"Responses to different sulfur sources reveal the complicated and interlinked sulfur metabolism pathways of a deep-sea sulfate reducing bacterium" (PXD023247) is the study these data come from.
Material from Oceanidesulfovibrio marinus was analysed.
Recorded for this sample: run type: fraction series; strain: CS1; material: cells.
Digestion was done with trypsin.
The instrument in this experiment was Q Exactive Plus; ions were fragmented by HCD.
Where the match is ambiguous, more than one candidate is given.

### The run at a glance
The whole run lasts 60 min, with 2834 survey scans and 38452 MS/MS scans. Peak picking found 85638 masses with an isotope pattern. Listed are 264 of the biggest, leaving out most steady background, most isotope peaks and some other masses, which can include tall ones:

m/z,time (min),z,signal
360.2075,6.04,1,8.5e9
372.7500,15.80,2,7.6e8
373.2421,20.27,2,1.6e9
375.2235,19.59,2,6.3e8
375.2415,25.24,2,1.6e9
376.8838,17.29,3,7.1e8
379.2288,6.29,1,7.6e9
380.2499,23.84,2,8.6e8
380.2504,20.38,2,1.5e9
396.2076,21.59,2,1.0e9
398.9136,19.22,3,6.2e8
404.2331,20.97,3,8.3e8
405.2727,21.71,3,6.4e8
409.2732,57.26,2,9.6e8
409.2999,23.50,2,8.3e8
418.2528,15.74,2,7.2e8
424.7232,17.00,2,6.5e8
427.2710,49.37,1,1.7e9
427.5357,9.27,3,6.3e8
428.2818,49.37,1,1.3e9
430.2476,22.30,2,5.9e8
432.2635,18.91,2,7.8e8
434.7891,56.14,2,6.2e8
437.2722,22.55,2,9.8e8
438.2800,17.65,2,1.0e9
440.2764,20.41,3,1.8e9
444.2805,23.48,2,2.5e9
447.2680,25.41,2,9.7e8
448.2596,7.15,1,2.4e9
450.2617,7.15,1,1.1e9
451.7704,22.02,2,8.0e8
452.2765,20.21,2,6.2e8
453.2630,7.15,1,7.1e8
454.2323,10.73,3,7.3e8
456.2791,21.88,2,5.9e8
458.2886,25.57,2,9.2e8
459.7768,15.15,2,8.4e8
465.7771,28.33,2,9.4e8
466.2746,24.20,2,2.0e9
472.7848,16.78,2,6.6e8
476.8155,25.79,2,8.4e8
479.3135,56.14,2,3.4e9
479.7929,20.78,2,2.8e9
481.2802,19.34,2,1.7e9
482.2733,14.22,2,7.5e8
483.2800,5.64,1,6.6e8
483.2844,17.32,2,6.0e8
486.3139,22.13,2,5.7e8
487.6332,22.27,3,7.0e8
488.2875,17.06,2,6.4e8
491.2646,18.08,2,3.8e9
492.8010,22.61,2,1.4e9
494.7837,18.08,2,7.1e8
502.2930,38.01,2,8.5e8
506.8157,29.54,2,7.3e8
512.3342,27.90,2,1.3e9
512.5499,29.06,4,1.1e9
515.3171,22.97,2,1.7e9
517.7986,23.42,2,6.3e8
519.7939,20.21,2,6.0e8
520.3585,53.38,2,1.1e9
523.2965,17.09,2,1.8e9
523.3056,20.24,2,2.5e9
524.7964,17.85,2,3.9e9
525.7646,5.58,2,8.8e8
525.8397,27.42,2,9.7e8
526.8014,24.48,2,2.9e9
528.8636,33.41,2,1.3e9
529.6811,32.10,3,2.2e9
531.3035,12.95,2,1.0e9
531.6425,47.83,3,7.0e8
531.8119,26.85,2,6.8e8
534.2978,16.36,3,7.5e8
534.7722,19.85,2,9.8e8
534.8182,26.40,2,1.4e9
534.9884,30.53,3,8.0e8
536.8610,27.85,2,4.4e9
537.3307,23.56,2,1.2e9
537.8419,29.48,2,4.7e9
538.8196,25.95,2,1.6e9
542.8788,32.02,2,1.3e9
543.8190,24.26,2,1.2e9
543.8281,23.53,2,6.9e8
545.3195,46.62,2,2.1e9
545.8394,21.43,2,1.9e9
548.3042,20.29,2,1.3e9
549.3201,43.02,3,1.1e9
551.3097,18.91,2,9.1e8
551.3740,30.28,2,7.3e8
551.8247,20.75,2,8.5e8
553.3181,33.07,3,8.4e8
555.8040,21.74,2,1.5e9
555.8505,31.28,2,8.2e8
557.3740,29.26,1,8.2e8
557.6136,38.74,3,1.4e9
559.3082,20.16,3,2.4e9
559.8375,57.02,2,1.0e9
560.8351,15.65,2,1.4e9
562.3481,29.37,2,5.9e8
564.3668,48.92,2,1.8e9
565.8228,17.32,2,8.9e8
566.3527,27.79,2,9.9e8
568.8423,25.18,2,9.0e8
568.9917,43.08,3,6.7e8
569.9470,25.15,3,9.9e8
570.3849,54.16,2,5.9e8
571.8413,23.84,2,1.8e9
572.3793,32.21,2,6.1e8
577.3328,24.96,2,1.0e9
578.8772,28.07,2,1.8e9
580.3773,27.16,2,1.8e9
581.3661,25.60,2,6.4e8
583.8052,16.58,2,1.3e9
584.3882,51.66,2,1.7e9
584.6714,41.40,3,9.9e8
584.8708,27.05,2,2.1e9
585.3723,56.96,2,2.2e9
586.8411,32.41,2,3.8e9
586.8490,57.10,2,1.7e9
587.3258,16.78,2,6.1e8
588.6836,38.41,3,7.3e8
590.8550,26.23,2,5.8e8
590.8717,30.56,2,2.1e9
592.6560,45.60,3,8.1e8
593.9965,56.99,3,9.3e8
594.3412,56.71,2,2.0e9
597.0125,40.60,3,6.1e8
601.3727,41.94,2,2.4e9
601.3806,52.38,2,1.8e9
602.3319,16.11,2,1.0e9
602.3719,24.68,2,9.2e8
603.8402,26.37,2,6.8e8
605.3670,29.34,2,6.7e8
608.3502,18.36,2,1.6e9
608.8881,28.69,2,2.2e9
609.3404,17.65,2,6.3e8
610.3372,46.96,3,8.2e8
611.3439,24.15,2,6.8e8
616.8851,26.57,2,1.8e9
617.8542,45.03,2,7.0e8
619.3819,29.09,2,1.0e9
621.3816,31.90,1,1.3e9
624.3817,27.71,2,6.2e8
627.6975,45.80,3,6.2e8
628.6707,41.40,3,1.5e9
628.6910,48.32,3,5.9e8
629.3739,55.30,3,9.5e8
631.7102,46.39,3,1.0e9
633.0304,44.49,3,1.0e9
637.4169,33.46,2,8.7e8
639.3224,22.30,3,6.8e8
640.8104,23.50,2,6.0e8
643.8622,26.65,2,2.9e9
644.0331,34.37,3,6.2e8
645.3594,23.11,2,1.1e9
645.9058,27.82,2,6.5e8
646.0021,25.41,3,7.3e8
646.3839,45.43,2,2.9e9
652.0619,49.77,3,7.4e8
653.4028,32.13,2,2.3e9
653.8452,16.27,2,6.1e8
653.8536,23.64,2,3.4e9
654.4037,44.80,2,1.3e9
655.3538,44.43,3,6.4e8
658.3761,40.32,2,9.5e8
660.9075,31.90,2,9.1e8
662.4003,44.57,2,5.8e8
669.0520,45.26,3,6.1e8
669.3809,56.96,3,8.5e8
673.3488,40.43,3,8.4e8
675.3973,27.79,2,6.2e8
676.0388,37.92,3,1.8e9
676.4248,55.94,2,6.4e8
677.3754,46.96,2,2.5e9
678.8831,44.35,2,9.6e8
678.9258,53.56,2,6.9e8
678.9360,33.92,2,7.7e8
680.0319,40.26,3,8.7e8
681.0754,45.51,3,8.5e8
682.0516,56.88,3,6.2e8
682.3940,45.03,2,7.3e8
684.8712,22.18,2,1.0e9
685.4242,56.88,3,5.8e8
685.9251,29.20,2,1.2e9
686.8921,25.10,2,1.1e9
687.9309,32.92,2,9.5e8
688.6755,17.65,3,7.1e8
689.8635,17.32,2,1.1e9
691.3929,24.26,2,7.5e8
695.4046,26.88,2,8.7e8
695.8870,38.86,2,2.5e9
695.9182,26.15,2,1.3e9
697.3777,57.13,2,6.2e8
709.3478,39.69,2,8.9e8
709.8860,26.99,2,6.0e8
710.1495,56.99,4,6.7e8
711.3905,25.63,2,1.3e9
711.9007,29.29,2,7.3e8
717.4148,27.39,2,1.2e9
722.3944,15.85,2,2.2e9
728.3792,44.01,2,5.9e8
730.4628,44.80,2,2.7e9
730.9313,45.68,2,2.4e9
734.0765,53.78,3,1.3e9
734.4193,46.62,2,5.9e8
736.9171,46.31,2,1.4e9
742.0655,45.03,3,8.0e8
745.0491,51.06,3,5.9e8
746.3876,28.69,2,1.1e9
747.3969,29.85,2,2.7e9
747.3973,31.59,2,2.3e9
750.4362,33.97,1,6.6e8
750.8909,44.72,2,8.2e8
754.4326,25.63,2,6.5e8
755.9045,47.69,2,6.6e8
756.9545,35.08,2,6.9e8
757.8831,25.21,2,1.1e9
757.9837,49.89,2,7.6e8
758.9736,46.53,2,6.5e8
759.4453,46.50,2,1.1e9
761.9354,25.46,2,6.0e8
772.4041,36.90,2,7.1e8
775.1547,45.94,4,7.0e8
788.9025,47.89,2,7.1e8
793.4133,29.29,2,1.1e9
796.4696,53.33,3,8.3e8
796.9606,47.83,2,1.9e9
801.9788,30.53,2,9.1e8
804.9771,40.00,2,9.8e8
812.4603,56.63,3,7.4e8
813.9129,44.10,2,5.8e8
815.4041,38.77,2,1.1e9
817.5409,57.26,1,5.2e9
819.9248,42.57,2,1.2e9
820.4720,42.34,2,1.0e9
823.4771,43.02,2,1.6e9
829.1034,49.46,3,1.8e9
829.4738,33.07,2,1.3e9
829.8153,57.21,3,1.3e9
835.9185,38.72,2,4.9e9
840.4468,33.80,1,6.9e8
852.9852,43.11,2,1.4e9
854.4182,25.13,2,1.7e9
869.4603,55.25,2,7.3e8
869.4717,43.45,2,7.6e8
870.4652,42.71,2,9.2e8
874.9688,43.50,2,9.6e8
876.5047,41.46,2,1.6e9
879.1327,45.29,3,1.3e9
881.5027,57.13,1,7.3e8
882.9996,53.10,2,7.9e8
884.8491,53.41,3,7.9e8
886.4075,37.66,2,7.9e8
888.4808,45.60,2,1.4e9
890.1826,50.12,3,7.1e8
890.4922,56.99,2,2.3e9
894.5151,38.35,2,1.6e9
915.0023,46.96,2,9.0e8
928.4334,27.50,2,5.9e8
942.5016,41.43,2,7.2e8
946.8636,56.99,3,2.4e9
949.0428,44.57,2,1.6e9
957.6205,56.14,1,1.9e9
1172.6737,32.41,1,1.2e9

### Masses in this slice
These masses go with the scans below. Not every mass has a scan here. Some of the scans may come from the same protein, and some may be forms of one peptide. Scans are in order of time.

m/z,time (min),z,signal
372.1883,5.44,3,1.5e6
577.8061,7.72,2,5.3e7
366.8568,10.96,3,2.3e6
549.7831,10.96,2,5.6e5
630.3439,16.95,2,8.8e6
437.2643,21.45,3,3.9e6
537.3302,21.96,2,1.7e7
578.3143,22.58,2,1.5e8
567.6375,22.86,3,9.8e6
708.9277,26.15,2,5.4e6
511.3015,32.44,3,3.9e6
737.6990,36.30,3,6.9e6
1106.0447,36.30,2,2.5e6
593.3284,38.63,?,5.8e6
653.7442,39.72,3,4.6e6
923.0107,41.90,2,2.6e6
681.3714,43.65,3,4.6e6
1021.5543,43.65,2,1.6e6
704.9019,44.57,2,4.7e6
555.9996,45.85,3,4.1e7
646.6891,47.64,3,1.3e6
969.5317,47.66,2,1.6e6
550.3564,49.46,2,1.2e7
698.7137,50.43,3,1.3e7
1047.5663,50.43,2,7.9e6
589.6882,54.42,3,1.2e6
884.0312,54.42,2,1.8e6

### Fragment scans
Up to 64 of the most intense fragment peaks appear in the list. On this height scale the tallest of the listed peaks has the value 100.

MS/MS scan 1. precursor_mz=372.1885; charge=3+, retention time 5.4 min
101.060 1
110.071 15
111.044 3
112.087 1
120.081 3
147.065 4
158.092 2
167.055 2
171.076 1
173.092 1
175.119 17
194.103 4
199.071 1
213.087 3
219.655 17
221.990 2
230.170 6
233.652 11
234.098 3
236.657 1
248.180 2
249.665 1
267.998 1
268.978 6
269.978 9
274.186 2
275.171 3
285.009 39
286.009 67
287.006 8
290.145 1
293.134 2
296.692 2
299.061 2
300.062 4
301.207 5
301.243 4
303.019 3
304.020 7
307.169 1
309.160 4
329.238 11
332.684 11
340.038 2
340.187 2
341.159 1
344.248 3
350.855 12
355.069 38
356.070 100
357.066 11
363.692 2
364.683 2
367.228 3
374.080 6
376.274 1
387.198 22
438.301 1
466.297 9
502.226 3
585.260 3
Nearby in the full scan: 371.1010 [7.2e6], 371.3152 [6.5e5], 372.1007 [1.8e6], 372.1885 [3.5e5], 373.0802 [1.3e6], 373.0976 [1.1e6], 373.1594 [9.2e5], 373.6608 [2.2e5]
Annotated peaks: 175.119 -> y1 +R; 290.145 -> y2 +D; 387.198 -> y3 +P; 194.103 -> y3^2+; 502.226 -> y4 +D; 329.238 -> b1 +(+229.16)-V; 466.297 -> b2 +H; 233.652 -> b2^2+; 307.169 -> b3^2+ +M(+15.99); 364.683 -> b4^2+ +D; 158.092 -> y1-NH3; 585.260 -> y5-CH4SO; 301.243 -> a1; 438.301 -> a2; 350.855 -> precursor-CH4SO^3+; 110.071 -> imm(H); 112.087 -> imm(R-NH3); 230.170 -> intact tag
Matches:
#1 (+229.16)-VHM(+15.99)DPDR (prob. 0.99)

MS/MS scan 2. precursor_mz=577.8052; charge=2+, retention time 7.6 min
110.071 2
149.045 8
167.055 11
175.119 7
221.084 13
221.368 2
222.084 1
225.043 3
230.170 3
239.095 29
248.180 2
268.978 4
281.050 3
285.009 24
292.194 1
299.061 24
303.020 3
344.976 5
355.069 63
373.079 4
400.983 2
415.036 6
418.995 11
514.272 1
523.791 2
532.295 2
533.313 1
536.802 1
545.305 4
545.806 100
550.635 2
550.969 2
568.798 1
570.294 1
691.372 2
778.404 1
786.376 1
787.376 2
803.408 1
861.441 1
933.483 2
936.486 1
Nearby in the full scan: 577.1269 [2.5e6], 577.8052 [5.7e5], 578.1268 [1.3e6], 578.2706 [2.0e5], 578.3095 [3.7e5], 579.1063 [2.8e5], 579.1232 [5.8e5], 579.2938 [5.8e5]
Annotated peaks: 175.119 -> y1 +R; 691.372 -> y6; 778.404 -> y7 +S; 803.408 -> b6-CH4SO; 545.806 -> precursor-CH4SO^2+; 568.798 -> precursor-H2O^2+; 230.170 -> intact tag
Matches:
#1 (+229.16)-M(+15.99)SSSQTIR (prob. 0.90)

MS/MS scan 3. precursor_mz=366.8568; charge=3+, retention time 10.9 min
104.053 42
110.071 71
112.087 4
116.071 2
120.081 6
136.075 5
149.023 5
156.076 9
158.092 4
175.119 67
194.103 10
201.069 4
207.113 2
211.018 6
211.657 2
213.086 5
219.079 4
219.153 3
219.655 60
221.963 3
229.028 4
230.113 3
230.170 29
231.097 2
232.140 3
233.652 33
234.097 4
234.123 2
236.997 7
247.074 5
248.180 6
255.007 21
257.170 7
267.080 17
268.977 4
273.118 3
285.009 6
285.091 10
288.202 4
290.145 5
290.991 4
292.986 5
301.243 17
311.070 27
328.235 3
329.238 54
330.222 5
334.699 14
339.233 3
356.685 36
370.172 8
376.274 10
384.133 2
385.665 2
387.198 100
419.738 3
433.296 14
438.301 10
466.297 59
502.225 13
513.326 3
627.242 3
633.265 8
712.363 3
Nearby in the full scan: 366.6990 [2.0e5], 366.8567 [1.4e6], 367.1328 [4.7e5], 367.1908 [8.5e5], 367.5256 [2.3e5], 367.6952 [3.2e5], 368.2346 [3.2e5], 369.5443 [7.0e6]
Against scan 1, the neutral mass is about 16.00 Da lighter. Shared peaks include that scan's b1, b2, b2^2+, y1, y2, y3, y3^2+ and y4. Shifted by that mass, divided by the ion's charge: scan 1's b4^2+ to 356.685.
Annotated peaks: 175.119 -> y1 +R; 290.145 -> y2 +D; 387.198 -> y3 +P; 194.103 -> y3^2+; 502.225 -> y4 +D; 633.265 -> y5 +M; 385.665 -> y6^2+ +H; 329.238 -> b1 +(+229.16)-V; 466.297 -> b2 +H; 233.652 -> b2^2+; 712.363 -> b4 +MD; 356.685 -> b4^2+; 158.092 -> y1-NH3; 273.118 -> y2-NH3; 370.172 -> y3-NH3; 301.243 -> a1; 438.301 -> a2; 213.086 -> int DP; 219.079 -> int MD-CO; 247.074 -> int MD; 384.133 -> int HMD; 104.053 -> imm(M); 110.071 -> imm(H); 112.087 -> imm(R-NH3); 230.170 -> intact tag
Matches:
#1 (+229.16)-VHMDPDR (prob. 0.99)

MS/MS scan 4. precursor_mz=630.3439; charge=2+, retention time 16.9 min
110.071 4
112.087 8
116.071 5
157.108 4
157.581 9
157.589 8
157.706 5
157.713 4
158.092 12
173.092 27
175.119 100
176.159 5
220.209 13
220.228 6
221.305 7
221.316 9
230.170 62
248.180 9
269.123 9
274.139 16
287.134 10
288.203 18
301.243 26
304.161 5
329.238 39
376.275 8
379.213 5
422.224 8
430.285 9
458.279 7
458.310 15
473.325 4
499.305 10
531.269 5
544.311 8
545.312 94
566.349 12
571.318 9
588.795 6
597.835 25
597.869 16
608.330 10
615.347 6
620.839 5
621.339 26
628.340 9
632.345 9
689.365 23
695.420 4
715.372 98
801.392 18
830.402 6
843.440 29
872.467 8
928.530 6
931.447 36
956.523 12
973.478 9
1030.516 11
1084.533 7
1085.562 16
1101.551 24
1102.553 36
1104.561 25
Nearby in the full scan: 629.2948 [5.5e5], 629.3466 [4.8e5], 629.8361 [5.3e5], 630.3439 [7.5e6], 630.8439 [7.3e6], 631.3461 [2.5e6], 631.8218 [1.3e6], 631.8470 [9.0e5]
Annotated peaks: 175.119 -> y1 +R; 304.161 -> y2 +E; 571.318 -> y5 +PGI; 628.340 -> y6 +G; 715.372 -> y7 +S; 830.402 -> y8 +D; 931.447 -> y9 +T; 329.238 -> b1 +(+229.16)-V; 430.285 -> b2 +T; 545.312 -> b3 +D; 632.345 -> b4 +S; 689.365 -> b5 +G; 843.440 -> b7 +PG; 956.523 -> b8 +I; 1085.562 -> b9 +E; 157.108 -> y1-H2O; 158.092 -> y1-NH3; 287.134 -> y2-NH3; 301.243 -> a1; 928.530 -> a8; 621.339 -> precursor-H2O^2+; 112.087 -> imm(R-NH3); 230.170 -> intact tag
Matches:
#1 (+229.16)-VTDSGPGIER (prob. 0.99)

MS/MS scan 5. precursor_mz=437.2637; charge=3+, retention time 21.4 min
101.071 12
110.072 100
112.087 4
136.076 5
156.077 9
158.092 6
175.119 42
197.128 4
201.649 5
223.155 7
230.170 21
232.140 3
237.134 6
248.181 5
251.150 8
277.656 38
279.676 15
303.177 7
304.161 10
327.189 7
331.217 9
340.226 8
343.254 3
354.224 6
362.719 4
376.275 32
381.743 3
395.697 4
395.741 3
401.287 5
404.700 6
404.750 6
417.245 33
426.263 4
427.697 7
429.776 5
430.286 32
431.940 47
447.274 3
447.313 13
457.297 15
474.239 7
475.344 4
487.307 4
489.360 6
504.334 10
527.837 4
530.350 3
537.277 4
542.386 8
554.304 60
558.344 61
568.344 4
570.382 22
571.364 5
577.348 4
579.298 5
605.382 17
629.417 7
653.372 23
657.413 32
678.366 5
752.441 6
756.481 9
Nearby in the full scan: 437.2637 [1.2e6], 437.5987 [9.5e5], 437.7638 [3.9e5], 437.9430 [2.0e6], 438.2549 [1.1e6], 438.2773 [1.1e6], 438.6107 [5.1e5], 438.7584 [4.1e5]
Annotated peaks: 175.119 -> y1 +R; 304.161 -> y2 +E; 417.245 -> y3 +I; 554.304 -> y4 +H; 277.656 -> y4^2+; 653.372 -> y5 +V; 327.189 -> y5^2+; 752.441 -> y6 +V; 331.217 -> b1 +(+229.16)-T; 430.286 -> b2 +V; 558.344 -> b3 +Q; 657.413 -> b4 +V; 756.481 -> b5 +V; 447.274 -> b6^2+ +H; 158.092 -> y1-NH3; 537.277 -> y4-NH3; 530.350 -> a3; 629.417 -> a4; 223.155 -> int HI-CO; 237.134 -> int VH; 251.150 -> int HI; 101.071 -> imm(Q); 110.072 -> imm(H); 112.087 -> imm(R-NH3); 230.170 -> intact tag
Matches:
#1 (+229.16)-TVQVVHIER (prob. 0.99)

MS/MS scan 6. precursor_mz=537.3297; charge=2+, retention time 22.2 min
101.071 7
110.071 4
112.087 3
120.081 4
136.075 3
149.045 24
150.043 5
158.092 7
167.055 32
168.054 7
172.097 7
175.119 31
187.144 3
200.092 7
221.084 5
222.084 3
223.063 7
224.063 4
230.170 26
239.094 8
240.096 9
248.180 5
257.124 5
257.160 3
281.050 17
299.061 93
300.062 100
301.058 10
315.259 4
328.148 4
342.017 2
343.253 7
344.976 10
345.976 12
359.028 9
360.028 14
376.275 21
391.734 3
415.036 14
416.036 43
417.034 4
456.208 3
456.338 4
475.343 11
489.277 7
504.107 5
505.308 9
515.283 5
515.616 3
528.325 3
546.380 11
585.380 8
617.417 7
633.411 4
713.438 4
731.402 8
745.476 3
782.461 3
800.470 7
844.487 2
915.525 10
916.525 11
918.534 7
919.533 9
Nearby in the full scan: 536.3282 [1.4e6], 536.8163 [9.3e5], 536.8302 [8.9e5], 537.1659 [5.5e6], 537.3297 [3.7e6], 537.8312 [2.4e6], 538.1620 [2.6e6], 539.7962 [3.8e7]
Annotated peaks: 175.119 -> y1 +R; 489.277 -> y4 +QSV; 731.402 -> y6 +IE; 343.253 -> b1 +(+229.16)-I; 456.338 -> b2 +I; 585.380 -> b3 +E; 713.438 -> b4 +Q; 800.470 -> b5 +S; 158.092 -> y1-NH3; 257.160 -> y2-NH3; 782.461 -> b5-H2O; 315.259 -> a1; 528.325 -> precursor-H2O^2+; 101.071 -> imm(Q); 112.087 -> imm(R-NH3); 230.170 -> intact tag
Matches:
#1 (+229.16)-IIEQSVR (prob. 0.90)

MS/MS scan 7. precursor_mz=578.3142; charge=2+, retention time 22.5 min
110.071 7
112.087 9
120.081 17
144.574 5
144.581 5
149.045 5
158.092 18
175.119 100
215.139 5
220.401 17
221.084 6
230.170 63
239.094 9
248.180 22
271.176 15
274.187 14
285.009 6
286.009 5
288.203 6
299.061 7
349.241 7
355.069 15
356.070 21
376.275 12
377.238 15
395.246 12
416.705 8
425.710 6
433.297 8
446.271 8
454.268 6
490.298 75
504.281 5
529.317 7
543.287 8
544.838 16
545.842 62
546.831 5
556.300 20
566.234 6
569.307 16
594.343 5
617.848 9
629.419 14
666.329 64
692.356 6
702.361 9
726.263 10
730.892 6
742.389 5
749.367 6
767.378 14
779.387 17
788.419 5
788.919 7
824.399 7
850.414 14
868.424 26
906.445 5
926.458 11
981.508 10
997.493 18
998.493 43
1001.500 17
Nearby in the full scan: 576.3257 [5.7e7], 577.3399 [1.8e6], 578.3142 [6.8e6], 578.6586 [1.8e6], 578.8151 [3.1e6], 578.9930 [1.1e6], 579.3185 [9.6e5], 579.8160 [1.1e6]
Annotated peaks: 175.119 -> y1 +R; 288.203 -> y2 +L; 490.298 -> y4 +TT; 692.356 -> y6 +SD; 779.387 -> y7 +S; 377.238 -> b1 +(+229.16)-F; 666.329 -> b4 +SSD; 767.378 -> b5 +T; 868.424 -> b6 +T; 981.508 -> b7 +L; 158.092 -> y1-NH3; 271.176 -> y2-NH3; 749.367 -> b5-H2O; 850.414 -> b6-H2O; 349.241 -> a1; 569.307 -> precursor-H2O^2+; 215.139 -> int TL; 112.087 -> imm(R-NH3); 120.081 -> imm(F); 230.170 -> intact tag
Matches:
#1 (+229.16)-FSSDTTLR (prob. 0.99)

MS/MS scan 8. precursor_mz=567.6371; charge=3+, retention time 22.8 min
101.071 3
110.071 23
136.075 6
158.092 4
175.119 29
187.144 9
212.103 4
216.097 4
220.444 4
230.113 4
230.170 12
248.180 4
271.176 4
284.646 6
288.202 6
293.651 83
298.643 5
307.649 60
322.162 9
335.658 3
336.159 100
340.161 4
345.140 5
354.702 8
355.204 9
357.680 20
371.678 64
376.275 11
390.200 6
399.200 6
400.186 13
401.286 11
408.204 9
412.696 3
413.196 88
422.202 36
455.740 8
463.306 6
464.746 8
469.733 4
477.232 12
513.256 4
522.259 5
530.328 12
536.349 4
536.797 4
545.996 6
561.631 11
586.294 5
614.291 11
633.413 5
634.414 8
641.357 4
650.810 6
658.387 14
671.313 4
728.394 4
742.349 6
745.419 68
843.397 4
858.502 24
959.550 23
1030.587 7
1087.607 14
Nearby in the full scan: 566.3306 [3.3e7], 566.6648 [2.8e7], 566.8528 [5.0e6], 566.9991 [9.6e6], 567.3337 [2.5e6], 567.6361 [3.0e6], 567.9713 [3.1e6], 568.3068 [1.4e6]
Annotated peaks: 175.119 -> y1 +R; 288.202 -> y2 +L; 401.286 -> y3 +I; 530.328 -> y4 +E; 658.387 -> y5 +Q; 745.419 -> y6 +S; 858.502 -> y7 +I; 959.550 -> y8 +T; 1030.587 -> y9 +A; 1087.607 -> y10 +G; 390.200 -> b1 +(+229.16)-C(+57.02); 477.232 -> b2 +S; 614.291 -> b3 +H; 307.649 -> b3^2+; 671.313 -> b4 +G; 336.159 -> b4^2+; 742.349 -> b5 +A; 371.678 -> b5^2+; 843.397 -> b6 +T; 422.202 -> b6^2+; 522.259 -> b8^2+ +IS; 586.294 -> b9^2+ +Q; 650.810 -> b10^2+ +E; 158.092 -> y1-NH3; 271.176 -> y2-NH3; 641.357 -> y5-NH3; 728.394 -> y6-NH3; 298.643 -> b3-H2O^2+; 413.196 -> b6-H2O^2+; 513.256 -> b8-H2O^2+; 561.631 -> precursor-H2O^3+; 212.103 -> int GAT-H2O; 216.097 -> int SQ; 230.113 -> int GAT; 345.140 -> int SQE; 101.071 -> imm(Q); 110.071 -> imm(H); 230.170 -> intact tag
Matches:
#1 (+229.16)-C(+57.02)SHGATISQEILR (prob. 0.99)

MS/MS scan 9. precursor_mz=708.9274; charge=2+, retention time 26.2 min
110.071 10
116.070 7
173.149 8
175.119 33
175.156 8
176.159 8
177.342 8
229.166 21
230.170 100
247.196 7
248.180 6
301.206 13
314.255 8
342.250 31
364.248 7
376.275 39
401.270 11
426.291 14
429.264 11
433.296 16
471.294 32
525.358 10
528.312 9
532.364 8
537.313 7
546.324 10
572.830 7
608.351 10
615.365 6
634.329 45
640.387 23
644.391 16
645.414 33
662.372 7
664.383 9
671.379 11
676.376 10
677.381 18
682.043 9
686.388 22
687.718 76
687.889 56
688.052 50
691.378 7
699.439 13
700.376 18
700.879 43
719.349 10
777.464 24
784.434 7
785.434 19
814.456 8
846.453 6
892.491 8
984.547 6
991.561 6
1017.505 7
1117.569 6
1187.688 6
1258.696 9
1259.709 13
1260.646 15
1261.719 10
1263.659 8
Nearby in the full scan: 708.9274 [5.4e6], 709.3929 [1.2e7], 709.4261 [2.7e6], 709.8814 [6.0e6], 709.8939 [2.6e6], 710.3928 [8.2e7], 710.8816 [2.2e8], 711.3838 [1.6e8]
Annotated peaks: 376.275 -> y1 +K(+229.16); 433.296 -> y2 +G; 532.364 -> y3 +V; 777.464 -> y6 +SSA; 892.491 -> y7 +D; 991.561 -> y8 +V; 426.291 -> b2 +(+229.16)-PV; 525.358 -> b3 +V; 640.387 -> b4 +D; 814.456 -> b6 +SS; 984.547 -> b8 +AV; 230.170 -> intact tag
Matches:
#1 (+229.16)-PVVDSSAVGK(+229.16) (prob. 0.99)

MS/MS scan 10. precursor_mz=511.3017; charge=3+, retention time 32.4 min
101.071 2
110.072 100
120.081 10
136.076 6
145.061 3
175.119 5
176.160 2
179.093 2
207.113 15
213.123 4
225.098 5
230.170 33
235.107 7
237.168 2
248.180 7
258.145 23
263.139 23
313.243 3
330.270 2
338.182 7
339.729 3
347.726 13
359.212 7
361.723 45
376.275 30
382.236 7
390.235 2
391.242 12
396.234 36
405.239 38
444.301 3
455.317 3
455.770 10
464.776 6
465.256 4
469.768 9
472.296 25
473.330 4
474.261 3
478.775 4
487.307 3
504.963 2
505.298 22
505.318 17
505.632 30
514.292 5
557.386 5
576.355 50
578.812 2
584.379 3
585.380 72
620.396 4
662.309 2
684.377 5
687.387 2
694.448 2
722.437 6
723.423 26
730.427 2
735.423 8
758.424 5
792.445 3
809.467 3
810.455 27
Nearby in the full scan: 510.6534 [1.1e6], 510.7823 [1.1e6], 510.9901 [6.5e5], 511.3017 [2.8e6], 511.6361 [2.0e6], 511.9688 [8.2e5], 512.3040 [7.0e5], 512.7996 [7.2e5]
Annotated peaks: 376.275 -> y1 +K(+229.16); 505.318 -> y2 +E; 576.355 -> y3 +A; 723.423 -> y4 +F; 810.455 -> y5 +S; 474.261 -> y6^2+ +H; 359.212 -> b1 +(+229.16)-E; 472.296 -> b2 +I; 585.380 -> b3 +L; 722.437 -> b4 +H; 361.723 -> b4^2+; 809.467 -> b5 +S; 405.239 -> b5^2+; 478.775 -> b6^2+ +F; 514.292 -> b7^2+ +A; 578.812 -> b8^2+ +E; 487.307 -> y2-H2O; 792.445 -> y5-H2O; 465.256 -> y6-H2O^2+; 396.234 -> b5-H2O^2+; 469.768 -> b6-H2O^2+; 444.301 -> a2; 557.386 -> a3; 694.448 -> a4; 505.298 -> precursor-H2O^3+; 207.113 -> int SF-CO; 225.098 -> int HS; 235.107 -> int SF; 338.182 -> int LHS; 110.072 -> imm(H); 120.081 -> imm(F); 230.170 -> intact tag; 505.632 -> precursor-H2O^3+ isotope
Matches:
#1 (+229.16)-EILHSFAEK(+229.16) (prob. 0.99)

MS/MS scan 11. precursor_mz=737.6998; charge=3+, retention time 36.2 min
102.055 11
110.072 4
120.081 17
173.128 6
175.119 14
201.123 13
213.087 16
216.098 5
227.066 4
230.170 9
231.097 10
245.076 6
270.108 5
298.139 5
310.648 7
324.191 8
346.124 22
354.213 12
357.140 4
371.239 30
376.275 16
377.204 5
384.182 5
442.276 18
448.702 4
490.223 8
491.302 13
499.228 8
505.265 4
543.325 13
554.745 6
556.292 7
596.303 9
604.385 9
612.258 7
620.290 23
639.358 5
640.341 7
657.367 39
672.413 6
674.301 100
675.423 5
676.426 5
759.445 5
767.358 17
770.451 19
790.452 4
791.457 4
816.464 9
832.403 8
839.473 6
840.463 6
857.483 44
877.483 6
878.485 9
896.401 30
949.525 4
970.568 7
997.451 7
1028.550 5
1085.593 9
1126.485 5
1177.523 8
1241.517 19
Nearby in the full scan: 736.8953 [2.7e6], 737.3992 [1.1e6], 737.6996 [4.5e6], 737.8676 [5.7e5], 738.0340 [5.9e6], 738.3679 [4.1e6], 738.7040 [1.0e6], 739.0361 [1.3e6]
Annotated peaks: 175.119 -> y1 +R; 371.239 -> y3 +PV; 442.276 -> y4 +A; 543.325 -> y5 +T; 657.367 -> y6 +N; 770.451 -> y7 +L; 857.483 -> y8 +S; 970.568 -> y9 +I; 1085.593 -> y10 +D; 377.204 -> b1 +(+229.16)-M(+15.99); 505.265 -> b2 +Q; 620.290 -> b3 +D; 767.358 -> b4 +F; 896.401 -> b5 +E; 997.451 -> b6 +T; 1126.485 -> b7 +E; 1241.517 -> b8 +D; 354.213 -> y3-NH3; 639.358 -> y6-H2O; 640.341 -> y6-NH3; 839.473 -> y8-H2O; 840.463 -> y8-NH3; 556.292 -> b3-CH4SO; 832.403 -> b5-CH4SO; 1177.523 -> b8-CH4SO; 173.128 -> int IS-CO; 201.123 -> int IS; 213.087 -> int ET-H2O; 216.098 -> int NT; 227.066 -> int ED-H2O; 231.097 -> int ET; 245.076 -> int ED; 346.124 -> int TED; 102.055 -> imm(E); 120.081 -> imm(F); 230.170 -> intact tag
Matches:
#1 (+229.16)-M(+15.99)QDFETEDISLNTAPVR (prob. 0.50)
#2 (+229.16)-M(+15.99)QDFETEDLSLNTAPVR (prob. 0.50)

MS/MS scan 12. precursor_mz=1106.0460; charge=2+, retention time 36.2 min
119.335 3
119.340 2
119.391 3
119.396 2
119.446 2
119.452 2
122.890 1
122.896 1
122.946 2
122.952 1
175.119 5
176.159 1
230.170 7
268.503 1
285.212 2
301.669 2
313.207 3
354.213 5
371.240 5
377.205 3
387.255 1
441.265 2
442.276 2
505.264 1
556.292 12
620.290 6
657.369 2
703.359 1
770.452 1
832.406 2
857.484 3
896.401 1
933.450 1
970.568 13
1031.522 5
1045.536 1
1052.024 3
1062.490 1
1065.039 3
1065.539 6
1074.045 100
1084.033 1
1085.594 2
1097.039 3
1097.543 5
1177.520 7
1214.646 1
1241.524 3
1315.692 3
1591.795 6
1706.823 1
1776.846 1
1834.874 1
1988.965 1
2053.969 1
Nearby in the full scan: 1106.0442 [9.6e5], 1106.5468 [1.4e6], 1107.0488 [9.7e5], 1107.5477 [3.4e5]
Annotated peaks: 175.119 -> y1 +R; 371.240 -> y3 +PV; 442.276 -> y4 +A; 657.369 -> y6 +NT; 770.452 -> y7 +L; 857.484 -> y8 +S; 970.568 -> y9 +I; 1085.594 -> y10 +D; 1214.646 -> y11 +E; 1315.692 -> y12 +T; 1591.795 -> y14 +FE; 1706.823 -> y15 +D; 1834.874 -> y16 +Q; 377.205 -> b1 +(+229.16)-M(+15.99); 505.264 -> b2 +Q; 620.290 -> b3 +D; 896.401 -> b5 +FE; 1241.524 -> b8 +TED; 354.213 -> y3-NH3; 441.265 -> b2-CH4SO; 556.292 -> b3-CH4SO; 703.359 -> b4-CH4SO; 832.406 -> b5-CH4SO; 933.450 -> b6-CH4SO; 1062.490 -> b7-CH4SO; 1177.520 -> b8-CH4SO; 1776.846 -> b14-CH4SO; 1074.045 -> precursor-CH4SO^2+; 1097.039 -> precursor-H2O^2+; 230.170 -> intact tag; 1097.543 -> precursor-H2O^2+ isotope
Matches:
#1 (+229.16)-M(+15.99)QDFETEDISLNTAPVR (prob. 0.50)
#2 (+229.16)-M(+15.99)QDFETEDLSLNTAPVR (prob. 0.50)

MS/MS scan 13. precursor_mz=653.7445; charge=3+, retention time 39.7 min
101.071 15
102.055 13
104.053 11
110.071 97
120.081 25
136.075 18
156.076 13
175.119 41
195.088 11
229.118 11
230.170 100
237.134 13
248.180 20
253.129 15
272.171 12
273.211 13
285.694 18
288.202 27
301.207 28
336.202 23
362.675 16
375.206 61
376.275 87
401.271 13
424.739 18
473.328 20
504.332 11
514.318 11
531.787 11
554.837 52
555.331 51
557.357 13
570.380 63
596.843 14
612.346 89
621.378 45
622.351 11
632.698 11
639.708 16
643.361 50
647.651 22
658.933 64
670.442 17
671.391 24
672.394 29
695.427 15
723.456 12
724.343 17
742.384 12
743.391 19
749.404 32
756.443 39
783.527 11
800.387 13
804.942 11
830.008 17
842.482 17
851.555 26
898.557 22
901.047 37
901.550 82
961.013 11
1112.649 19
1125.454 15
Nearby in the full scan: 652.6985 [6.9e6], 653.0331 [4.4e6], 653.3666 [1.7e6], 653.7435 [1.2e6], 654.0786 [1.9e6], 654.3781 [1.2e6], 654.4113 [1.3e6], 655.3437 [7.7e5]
Annotated peaks: 376.275 -> y1 +K(+229.16); 473.328 -> y2 +P; 570.380 -> y3 +P; 285.694 -> y3^2+; 851.555 -> y6 +PAL; 504.332 -> y7^2+ +R; 658.933 -> y10^2+ +LPV; 723.456 -> y11^2+ +E; 830.008 -> y13^2+ +NV; 301.207 -> b1 +(+229.16)-A; 514.318 -> b3 +NV; 643.361 -> b4 +E; 756.443 -> b5 +L; 554.837 -> b8^2+ +PVR; 695.427 -> b11^2+ +PAL; 273.211 -> a1; 102.055 -> imm(E); 230.170 -> intact tag
Matches:
#1 (+229.16)-ANVELPVRPALPPK(+229.16) (prob. 0.99)

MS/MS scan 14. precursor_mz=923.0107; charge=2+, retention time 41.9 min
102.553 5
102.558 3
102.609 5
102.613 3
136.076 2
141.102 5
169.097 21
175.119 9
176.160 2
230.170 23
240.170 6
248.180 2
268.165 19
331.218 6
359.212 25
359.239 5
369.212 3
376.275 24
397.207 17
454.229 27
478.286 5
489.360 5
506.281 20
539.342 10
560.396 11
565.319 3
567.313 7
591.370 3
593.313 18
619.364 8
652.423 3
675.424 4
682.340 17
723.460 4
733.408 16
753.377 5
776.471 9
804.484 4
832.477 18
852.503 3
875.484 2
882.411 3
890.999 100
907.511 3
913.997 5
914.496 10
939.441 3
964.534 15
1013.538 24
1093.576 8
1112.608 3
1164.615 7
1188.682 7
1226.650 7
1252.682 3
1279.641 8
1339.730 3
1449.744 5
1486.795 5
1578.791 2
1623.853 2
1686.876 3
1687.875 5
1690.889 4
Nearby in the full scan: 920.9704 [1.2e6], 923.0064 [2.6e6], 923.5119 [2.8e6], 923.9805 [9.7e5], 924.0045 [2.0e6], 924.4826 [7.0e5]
Annotated peaks: 175.119 -> y1 +R; 359.239 -> y3 +AL; 1013.538 -> y10; 1112.608 -> y11 +V; 1226.650 -> y12 +N; 1339.730 -> y13 +I; 359.212 -> b1 +(+229.16)-E; 506.281 -> b2 +F; 619.364 -> b3 +I; 733.408 -> b4 +N; 832.477 -> b5 +V; 331.218 -> a1; 478.286 -> a2; 591.370 -> a3; 804.484 -> a5; 913.997 -> precursor-H2O^2+; 914.496 -> precursor-NH3^2+; 268.165 -> int VPA; 230.170 -> intact tag
Matches:
#1 (+229.16)-EFINVPANATAEALR (prob. 0.99)
Another precursor seems to contribute: (+229.16)-EFSPGM(+15.99)VEAIYK(+229.16) (2+), giving 376.275 -> y1; 539.342 -> y2; 593.313 -> b3; 652.423 -> y3; 723.460 -> y4; 852.503 -> y5; 1252.682 -> y9

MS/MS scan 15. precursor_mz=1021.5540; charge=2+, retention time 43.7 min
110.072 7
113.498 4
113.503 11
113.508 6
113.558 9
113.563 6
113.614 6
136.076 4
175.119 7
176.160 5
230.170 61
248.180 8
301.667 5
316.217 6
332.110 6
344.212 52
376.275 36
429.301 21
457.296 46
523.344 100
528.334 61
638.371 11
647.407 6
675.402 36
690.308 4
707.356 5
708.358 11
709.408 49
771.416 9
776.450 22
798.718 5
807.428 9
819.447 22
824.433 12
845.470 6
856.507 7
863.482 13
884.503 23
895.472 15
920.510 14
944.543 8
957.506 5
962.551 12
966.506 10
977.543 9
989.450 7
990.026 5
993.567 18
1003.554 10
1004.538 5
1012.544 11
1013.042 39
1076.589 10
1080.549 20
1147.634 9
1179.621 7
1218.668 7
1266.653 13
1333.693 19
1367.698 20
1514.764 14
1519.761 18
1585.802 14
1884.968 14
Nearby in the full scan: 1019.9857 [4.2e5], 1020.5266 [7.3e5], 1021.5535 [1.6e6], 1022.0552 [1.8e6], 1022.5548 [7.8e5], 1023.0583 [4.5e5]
Annotated peaks: 376.275 -> y1 +K(+229.16); 523.344 -> y2 +F; 638.371 -> y3 +D; 709.408 -> y4 +A; 824.433 -> y5 +D; 895.472 -> y6 +A; 966.506 -> y7 +A; 1080.549 -> y8 +N; 1179.621 -> y9 +V; 1266.653 -> y10 +S; 1367.698 -> y11 +T; 1514.764 -> y12 +F; 1585.802 -> y13 +A; 344.212 -> b1 +(+229.16)-N; 457.296 -> b2 +I; 528.334 -> b3 +A; 675.402 -> b4 +F; 776.450 -> b5 +T; 863.482 -> b6 +S; 962.551 -> b7 +V; 1076.589 -> b8 +N; 1147.634 -> b9 +A; 1218.668 -> b10 +A; 1333.693 -> b11 +D; 1519.761 -> b13 +AD; 845.470 -> b6-H2O; 944.543 -> b7-H2O; 316.217 -> a1; 429.301 -> a2; 647.407 -> a4; 1012.544 -> precursor-H2O^2+; 1013.042 -> precursor-NH3^2+; 230.170 -> intact tag
Matches:
#1 (+229.16)-NIAFTSVNAADADFK(+229.16) (prob. 0.99)

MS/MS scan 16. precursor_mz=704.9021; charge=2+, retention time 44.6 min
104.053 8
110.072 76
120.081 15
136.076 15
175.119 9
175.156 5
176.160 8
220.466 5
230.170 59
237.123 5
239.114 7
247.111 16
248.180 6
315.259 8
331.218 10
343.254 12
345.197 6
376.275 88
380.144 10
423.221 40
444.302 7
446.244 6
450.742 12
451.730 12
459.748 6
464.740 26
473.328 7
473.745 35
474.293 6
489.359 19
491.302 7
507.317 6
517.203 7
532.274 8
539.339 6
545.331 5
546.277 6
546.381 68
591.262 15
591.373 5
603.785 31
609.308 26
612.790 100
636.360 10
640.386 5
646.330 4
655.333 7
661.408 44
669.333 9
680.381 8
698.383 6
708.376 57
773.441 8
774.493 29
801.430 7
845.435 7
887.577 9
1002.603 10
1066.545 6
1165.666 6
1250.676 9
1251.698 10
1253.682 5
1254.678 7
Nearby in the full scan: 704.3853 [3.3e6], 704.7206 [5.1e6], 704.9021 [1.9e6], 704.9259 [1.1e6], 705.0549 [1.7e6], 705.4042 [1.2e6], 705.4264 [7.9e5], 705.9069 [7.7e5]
Annotated peaks: 376.275 -> y1 +K(+229.16); 507.317 -> y2 +M; 636.360 -> y3 +E; 1066.545 -> y7; 343.254 -> b1 +(+229.16)-L; 474.293 -> b2 +M; 545.331 -> b3 +A; 773.441 -> b5 +LD; 459.748 -> y6-NH3^2+; 315.259 -> a1; 104.053 -> imm(M); 230.170 -> intact tag
Matches:
#1 (+229.16)-LMALDEMK(+229.16) (prob. 0.90)

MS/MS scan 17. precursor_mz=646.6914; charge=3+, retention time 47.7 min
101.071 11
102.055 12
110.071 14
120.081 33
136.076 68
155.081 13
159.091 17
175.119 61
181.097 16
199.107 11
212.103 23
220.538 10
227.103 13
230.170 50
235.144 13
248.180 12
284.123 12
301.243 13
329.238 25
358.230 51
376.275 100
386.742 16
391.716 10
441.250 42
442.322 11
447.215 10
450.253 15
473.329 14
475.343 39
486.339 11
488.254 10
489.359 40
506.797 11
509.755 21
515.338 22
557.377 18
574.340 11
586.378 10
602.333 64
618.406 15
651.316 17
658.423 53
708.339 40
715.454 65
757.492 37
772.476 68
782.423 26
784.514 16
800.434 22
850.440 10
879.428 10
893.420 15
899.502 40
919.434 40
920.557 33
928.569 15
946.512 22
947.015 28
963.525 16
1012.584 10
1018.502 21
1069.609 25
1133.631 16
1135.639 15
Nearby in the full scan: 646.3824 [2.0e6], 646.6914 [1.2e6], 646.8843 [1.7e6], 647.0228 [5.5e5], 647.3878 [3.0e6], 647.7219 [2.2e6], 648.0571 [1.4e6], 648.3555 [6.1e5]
Annotated peaks: 175.119 -> y1 +R; 486.339 -> y4 +VLV; 557.377 -> y5 +A; 658.423 -> y6 +T; 757.492 -> y7 +V; 920.557 -> y8 +Y; 488.254 -> b2 +(+229.16)-EE; 651.316 -> b3 +Y; 708.339 -> b4 +G; 919.434 -> b6 +PN; 1018.502 -> b7 +V; 102.055 -> imm(E); 136.076 -> imm(Y); 230.170 -> intact tag
Matches:
#1 (+229.16)-EEYGPNVYVTAVLVR (prob. 0.99)

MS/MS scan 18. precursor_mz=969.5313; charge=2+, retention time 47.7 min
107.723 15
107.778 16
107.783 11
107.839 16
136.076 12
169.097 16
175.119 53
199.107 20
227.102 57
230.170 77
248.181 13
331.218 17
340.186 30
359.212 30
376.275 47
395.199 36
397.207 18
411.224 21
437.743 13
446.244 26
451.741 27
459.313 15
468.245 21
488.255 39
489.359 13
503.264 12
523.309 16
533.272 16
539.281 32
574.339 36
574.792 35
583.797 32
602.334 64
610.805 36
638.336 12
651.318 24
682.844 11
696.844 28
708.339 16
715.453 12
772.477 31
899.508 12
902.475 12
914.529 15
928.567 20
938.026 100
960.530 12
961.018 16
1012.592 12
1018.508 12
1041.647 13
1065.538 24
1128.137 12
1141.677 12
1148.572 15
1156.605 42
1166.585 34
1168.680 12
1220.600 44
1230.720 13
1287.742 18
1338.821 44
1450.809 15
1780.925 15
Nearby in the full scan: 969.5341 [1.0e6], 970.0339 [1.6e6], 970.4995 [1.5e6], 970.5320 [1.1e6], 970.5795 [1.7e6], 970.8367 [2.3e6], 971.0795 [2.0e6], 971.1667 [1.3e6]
Same neutral mass as scan 17, in a different charge state and at about the same time. Recurring here: that scan's b2, b3, b4, b7 and y1.
Annotated peaks: 175.119 -> y1 +R; 1230.720 -> y11; 1287.742 -> y12 +G; 1450.809 -> y13 +Y; 359.212 -> b1 +(+229.16)-E; 488.255 -> b2 +E; 651.318 -> b3 +Y; 708.339 -> b4 +G; 1018.508 -> b7 +PNV; 331.218 -> a1; 960.530 -> precursor-H2O^2+; 961.018 -> precursor-NH3^2+; 136.076 -> imm(Y); 230.170 -> intact tag
Matches:
#1 (+229.16)-EEYGPNVYVTAVLVR (prob. 0.85)

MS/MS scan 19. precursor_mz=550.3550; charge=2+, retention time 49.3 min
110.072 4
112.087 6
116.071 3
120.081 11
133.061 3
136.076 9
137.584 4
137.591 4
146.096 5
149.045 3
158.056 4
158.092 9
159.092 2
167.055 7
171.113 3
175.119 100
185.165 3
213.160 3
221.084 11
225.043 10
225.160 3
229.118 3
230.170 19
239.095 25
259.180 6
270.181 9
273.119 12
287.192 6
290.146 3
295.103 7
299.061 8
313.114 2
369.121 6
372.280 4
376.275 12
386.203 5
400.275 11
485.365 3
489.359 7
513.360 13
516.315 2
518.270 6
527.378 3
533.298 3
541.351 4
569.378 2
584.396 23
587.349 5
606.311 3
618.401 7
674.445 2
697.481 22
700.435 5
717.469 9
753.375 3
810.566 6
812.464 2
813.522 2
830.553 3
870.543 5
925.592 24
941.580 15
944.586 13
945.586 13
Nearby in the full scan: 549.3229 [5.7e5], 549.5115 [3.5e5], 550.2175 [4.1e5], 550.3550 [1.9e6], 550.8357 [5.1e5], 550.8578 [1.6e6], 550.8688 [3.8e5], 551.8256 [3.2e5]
Annotated peaks: 175.119 -> y1 +R; 290.146 -> y2 +D; 516.315 -> y4 +LL; 587.349 -> y5 +A; 700.435 -> y6 +I; 813.522 -> y7 +L; 287.192 -> b1 +(+229.16)-G; 400.275 -> b2 +L; 513.360 -> b3 +I; 584.396 -> b4 +A; 697.481 -> b5 +L; 810.566 -> b6 +L; 925.592 -> b7 +D; 158.092 -> y1-NH3; 273.119 -> y2-NH3; 386.203 -> y3-NH3; 372.280 -> a2; 485.365 -> a3; 541.351 -> precursor-H2O^2+; 229.118 -> int LD; 112.087 -> imm(R-NH3); 230.170 -> intact tag
Matches:
#1 (+229.16)-GLIALLDR (prob. 0.99)

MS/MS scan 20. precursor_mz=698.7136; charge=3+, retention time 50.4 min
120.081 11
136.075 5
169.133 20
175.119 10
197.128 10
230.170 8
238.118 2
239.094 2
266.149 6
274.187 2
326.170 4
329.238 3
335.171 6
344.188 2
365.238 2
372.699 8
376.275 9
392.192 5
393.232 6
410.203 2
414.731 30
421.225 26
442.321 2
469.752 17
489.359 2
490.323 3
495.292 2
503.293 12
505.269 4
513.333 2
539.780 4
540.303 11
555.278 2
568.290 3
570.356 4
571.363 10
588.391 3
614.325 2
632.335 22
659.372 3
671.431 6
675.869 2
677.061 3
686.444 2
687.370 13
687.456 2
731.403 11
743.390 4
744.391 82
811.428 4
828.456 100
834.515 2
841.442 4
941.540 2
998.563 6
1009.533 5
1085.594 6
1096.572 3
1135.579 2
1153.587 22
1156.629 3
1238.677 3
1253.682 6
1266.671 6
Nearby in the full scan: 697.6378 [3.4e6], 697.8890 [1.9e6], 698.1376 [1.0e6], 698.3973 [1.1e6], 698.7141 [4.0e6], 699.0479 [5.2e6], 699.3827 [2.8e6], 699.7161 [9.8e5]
Annotated peaks: 175.119 -> y1 +R; 274.187 -> y2 +V; 503.293 -> y4 +TQ; 632.335 -> y5 +E; 731.403 -> y6 +V; 828.456 -> y7 +P; 414.731 -> y7^2+; 941.540 -> y8 +L; 998.563 -> y9 +G; 1085.594 -> y10 +S; 1156.629 -> y11 +A; 1253.682 -> y12 +P; 675.869 -> y13^2+ +P; 393.232 -> b1 +(+229.16)-Y; 540.303 -> b2 +F; 687.370 -> b3 +F; 744.391 -> b4 +G; 841.442 -> b5 +P; 1009.533 -> b7 +PA; 1096.572 -> b8 +S; 1153.587 -> b9 +G; 1266.671 -> b10 +L; 614.325 -> y5-H2O; 811.428 -> y7-NH3; 1135.579 -> b9-H2O; 365.238 -> a1; 659.372 -> a3; 1238.677 -> a10; 169.133 -> int PV-CO; 197.128 -> int PV; 266.149 -> int PPA; 326.170 -> int PVE; 410.203 -> int PPASG; 555.278 -> int PVETQ; 120.081 -> imm(F); 136.075 -> imm(Y); 230.170 -> intact tag
Matches:
#1 (+229.16)-YFFGPPASGLPVETQVR (prob. 0.99)

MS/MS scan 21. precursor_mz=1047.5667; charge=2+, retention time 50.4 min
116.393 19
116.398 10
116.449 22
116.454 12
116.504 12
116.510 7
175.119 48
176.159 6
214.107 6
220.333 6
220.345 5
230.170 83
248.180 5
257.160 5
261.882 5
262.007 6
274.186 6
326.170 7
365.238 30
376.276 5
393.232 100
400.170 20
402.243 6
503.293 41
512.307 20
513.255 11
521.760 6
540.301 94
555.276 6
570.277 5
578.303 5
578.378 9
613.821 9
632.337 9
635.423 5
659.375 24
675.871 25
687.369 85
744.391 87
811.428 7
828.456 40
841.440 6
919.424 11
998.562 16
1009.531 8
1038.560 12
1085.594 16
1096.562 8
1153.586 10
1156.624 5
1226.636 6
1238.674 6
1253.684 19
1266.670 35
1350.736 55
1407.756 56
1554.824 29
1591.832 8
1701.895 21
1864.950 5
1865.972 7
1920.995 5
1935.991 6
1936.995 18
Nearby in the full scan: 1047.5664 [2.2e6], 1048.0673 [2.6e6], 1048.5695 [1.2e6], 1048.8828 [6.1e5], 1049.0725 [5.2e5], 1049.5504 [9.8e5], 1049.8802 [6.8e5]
Same neutral mass as scan 20, in a different charge state and at about the same time. Shared peaks include that scan's y4, y5, y7, y9, y10, y11, y12 and y13^2+.
Annotated peaks: 175.119 -> y1 +R; 274.186 -> y2 +V; 402.243 -> y3 +Q; 503.293 -> y4 +T; 632.337 -> y5 +E; 828.456 -> y7 +PV; 998.562 -> y9 +GL; 1085.594 -> y10 +S; 1156.624 -> y11 +A; 1253.684 -> y12 +P; 1350.736 -> y13 +P; 675.871 -> y13^2+; 1407.756 -> y14 +G; 1554.824 -> y15 +F; 1701.895 -> y16 +F; 393.232 -> b1 +(+229.16)-Y; 540.301 -> b2 +F; 687.369 -> b3 +F; 744.391 -> b4 +G; 841.440 -> b5 +P; 1009.531 -> b7 +PA; 1096.562 -> b8 +S; 1153.586 -> b9 +G; 1266.670 -> b10 +L; 1591.832 -> b13 +PVE; 257.160 -> y2-NH3; 811.428 -> y7-NH3; 365.238 -> a1; 512.307 -> a2; 659.375 -> a3; 1238.674 -> a10; 1038.560 -> precursor-H2O^2+; 326.170 -> int PVE; 555.276 -> int PVETQ; 230.170 -> intact tag
Matches:
#1 (+229.16)-YFFGPPASGLPVETQVR (prob. 0.99)

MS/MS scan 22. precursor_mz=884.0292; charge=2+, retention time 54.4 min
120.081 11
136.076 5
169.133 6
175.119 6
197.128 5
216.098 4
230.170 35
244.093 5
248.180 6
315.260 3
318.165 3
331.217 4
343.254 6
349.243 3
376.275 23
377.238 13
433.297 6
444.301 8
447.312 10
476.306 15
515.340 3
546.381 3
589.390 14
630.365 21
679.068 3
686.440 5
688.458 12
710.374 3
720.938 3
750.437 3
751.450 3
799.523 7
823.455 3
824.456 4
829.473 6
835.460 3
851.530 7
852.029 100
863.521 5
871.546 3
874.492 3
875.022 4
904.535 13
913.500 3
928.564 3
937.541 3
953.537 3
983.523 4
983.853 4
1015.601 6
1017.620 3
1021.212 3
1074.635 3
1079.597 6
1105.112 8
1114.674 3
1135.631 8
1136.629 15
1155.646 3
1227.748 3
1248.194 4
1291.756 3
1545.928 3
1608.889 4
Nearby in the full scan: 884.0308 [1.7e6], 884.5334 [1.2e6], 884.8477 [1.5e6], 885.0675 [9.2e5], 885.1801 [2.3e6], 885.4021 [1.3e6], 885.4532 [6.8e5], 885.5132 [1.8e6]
Annotated peaks: 376.275 -> y1 +K(+229.16); 447.312 -> y2 +A; 546.381 -> y3 +V; 750.437 -> y5 +GM(+15.99); 863.521 -> y6 +L; 1079.597 -> y8 +TD; 1291.756 -> y10 +LV; 377.238 -> b1 +(+229.16)-F; 476.306 -> b2 +V; 589.390 -> b3 +L; 688.458 -> b4 +V; 904.535 -> b6 +TD; 1017.620 -> b7 +L; 1074.635 -> b8 +G; 686.440 -> y5-CH4SO; 799.523 -> y6-CH4SO; 1015.601 -> y8-CH4SO; 1227.748 -> y10-CH4SO; 349.243 -> a1; 852.029 -> precursor-CH4SO^2+; 875.022 -> precursor-H2O^2+; 120.081 -> imm(F); 230.170 -> intact tag
Matches:
#1 (+229.16)-FVLVTDLGM(+15.99)VAK(+229.16) (prob. 0.99)

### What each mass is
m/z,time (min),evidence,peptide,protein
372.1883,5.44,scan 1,(+229.16)-VHM(+15.99)DPDR,histidine kinase (A0ABX6NK24)
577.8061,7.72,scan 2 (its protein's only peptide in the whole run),(+229.16)-M(+15.99)SSSQTIR,Heavy-metal-associated domain-containing protein (A0ABX6NGI7) (rests on one peptide)
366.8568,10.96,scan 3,(+229.16)-VHMDPDR,histidine kinase (A0ABX6NK24)
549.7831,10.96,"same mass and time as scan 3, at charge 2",(+229.16)-VHMDPDR,histidine kinase (A0ABX6NK24)
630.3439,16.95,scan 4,(+229.16)-VTDSGPGIER,histidine kinase (A0ABX6NK24)
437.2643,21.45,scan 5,(+229.16)-TVQVVHIER,Universal stress protein (A0ABX6NN17)
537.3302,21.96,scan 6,(+229.16)-IIEQSVR,histidine kinase (A0ABX6NK24)
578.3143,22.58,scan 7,(+229.16)-FSSDTTLR,Alpha-2-macroglobulin family protein (A0ABX6NE97)
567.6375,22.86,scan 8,(+229.16)-C(+57.02)SHGATISQEILR,Universal stress protein (A0ABX6NN17)
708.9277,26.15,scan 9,(+229.16)-PVVDSSAVGK(+229.16),Alpha-2-macroglobulin family protein (A0ABX6NE97)
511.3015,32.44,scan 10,(+229.16)-EILHSFAEK(+229.16),histidine kinase (A0ABX6NK24)
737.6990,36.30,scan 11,(+229.16)-M(+15.99)QDFETEDISLNTAPVR (I or L uncertain),Alpha-2-macroglobulin family protein (A0ABX6NE97)
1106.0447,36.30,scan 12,(+229.16)-M(+15.99)QDFETEDISLNTAPVR (I or L uncertain),Alpha-2-macroglobulin family protein (A0ABX6NE97)
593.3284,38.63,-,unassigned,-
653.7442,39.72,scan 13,(+229.16)-ANVELPVRPALPPK(+229.16),Alpha-2-macroglobulin family protein (A0ABX6NE97)
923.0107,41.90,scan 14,(+229.16)-EFINVPANATAEALR,histidine kinase (A0ABX6NK24)
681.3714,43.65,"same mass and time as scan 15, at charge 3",(+229.16)-NIAFTSVNAADADFK(+229.16),Alpha-2-macroglobulin family protein (A0ABX6NE97)
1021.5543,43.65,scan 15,(+229.16)-NIAFTSVNAADADFK(+229.16),Alpha-2-macroglobulin family protein (A0ABX6NE97)
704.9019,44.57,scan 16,(+229.16)-LMALDEMK(+229.16),histidine kinase (A0ABX6NK24)
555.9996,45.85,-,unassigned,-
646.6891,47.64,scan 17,(+229.16)-EEYGPNVYVTAVLVR,Alpha-2-macroglobulin family protein (A0ABX6NE97)
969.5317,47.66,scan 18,(+229.16)-EEYGPNVYVTAVLVR,Alpha-2-macroglobulin family protein (A0ABX6NE97)
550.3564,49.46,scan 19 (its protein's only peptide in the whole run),(+229.16)-GLIALLDR,PqqD family protein (A0A6P1ZKJ9) (rests on one peptide)
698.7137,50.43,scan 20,(+229.16)-YFFGPPASGLPVETQVR,Alpha-2-macroglobulin family protein (A0ABX6NE97)
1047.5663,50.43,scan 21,(+229.16)-YFFGPPASGLPVETQVR,Alpha-2-macroglobulin family protein (A0ABX6NE97)
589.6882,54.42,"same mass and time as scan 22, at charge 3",(+229.16)-FVLVTDLGM(+15.99)VAK(+229.16),Alpha-2-macroglobulin family protein (A0ABX6NE97)
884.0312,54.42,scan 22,(+229.16)-FVLVTDLGM(+15.99)VAK(+229.16),Alpha-2-macroglobulin family protein (A0ABX6NE97)

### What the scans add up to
- Scans 1, 3, 4, 6, 10, 14 and 16: 6 peptides of histidine kinase (E8L03_19855, A0ABX6NK24). These scans cover residues 121-129, 419-433, 744-751, 846-852, 877-883 and 920-929 of its 1016 residues.
- Scans 5 and 8: 2 peptides of Universal stress protein (E8L03_20080, A0ABX6NN17). These scans cover residues 34-42 and 107-119 of its 164 residues.
- Scans 7, 9, 11, 12, 13, 15, 17, 18, 20, 21 and 22: 8 peptides of Alpha-2-macroglobulin family protein (E8L03_03960, A0ABX6NE97). These scans cover residues 91-100, 165-181, 396-410, 497-508, 732-748, 1017-1031, 1302-1315 and 1636-1643 of its 1882 residues.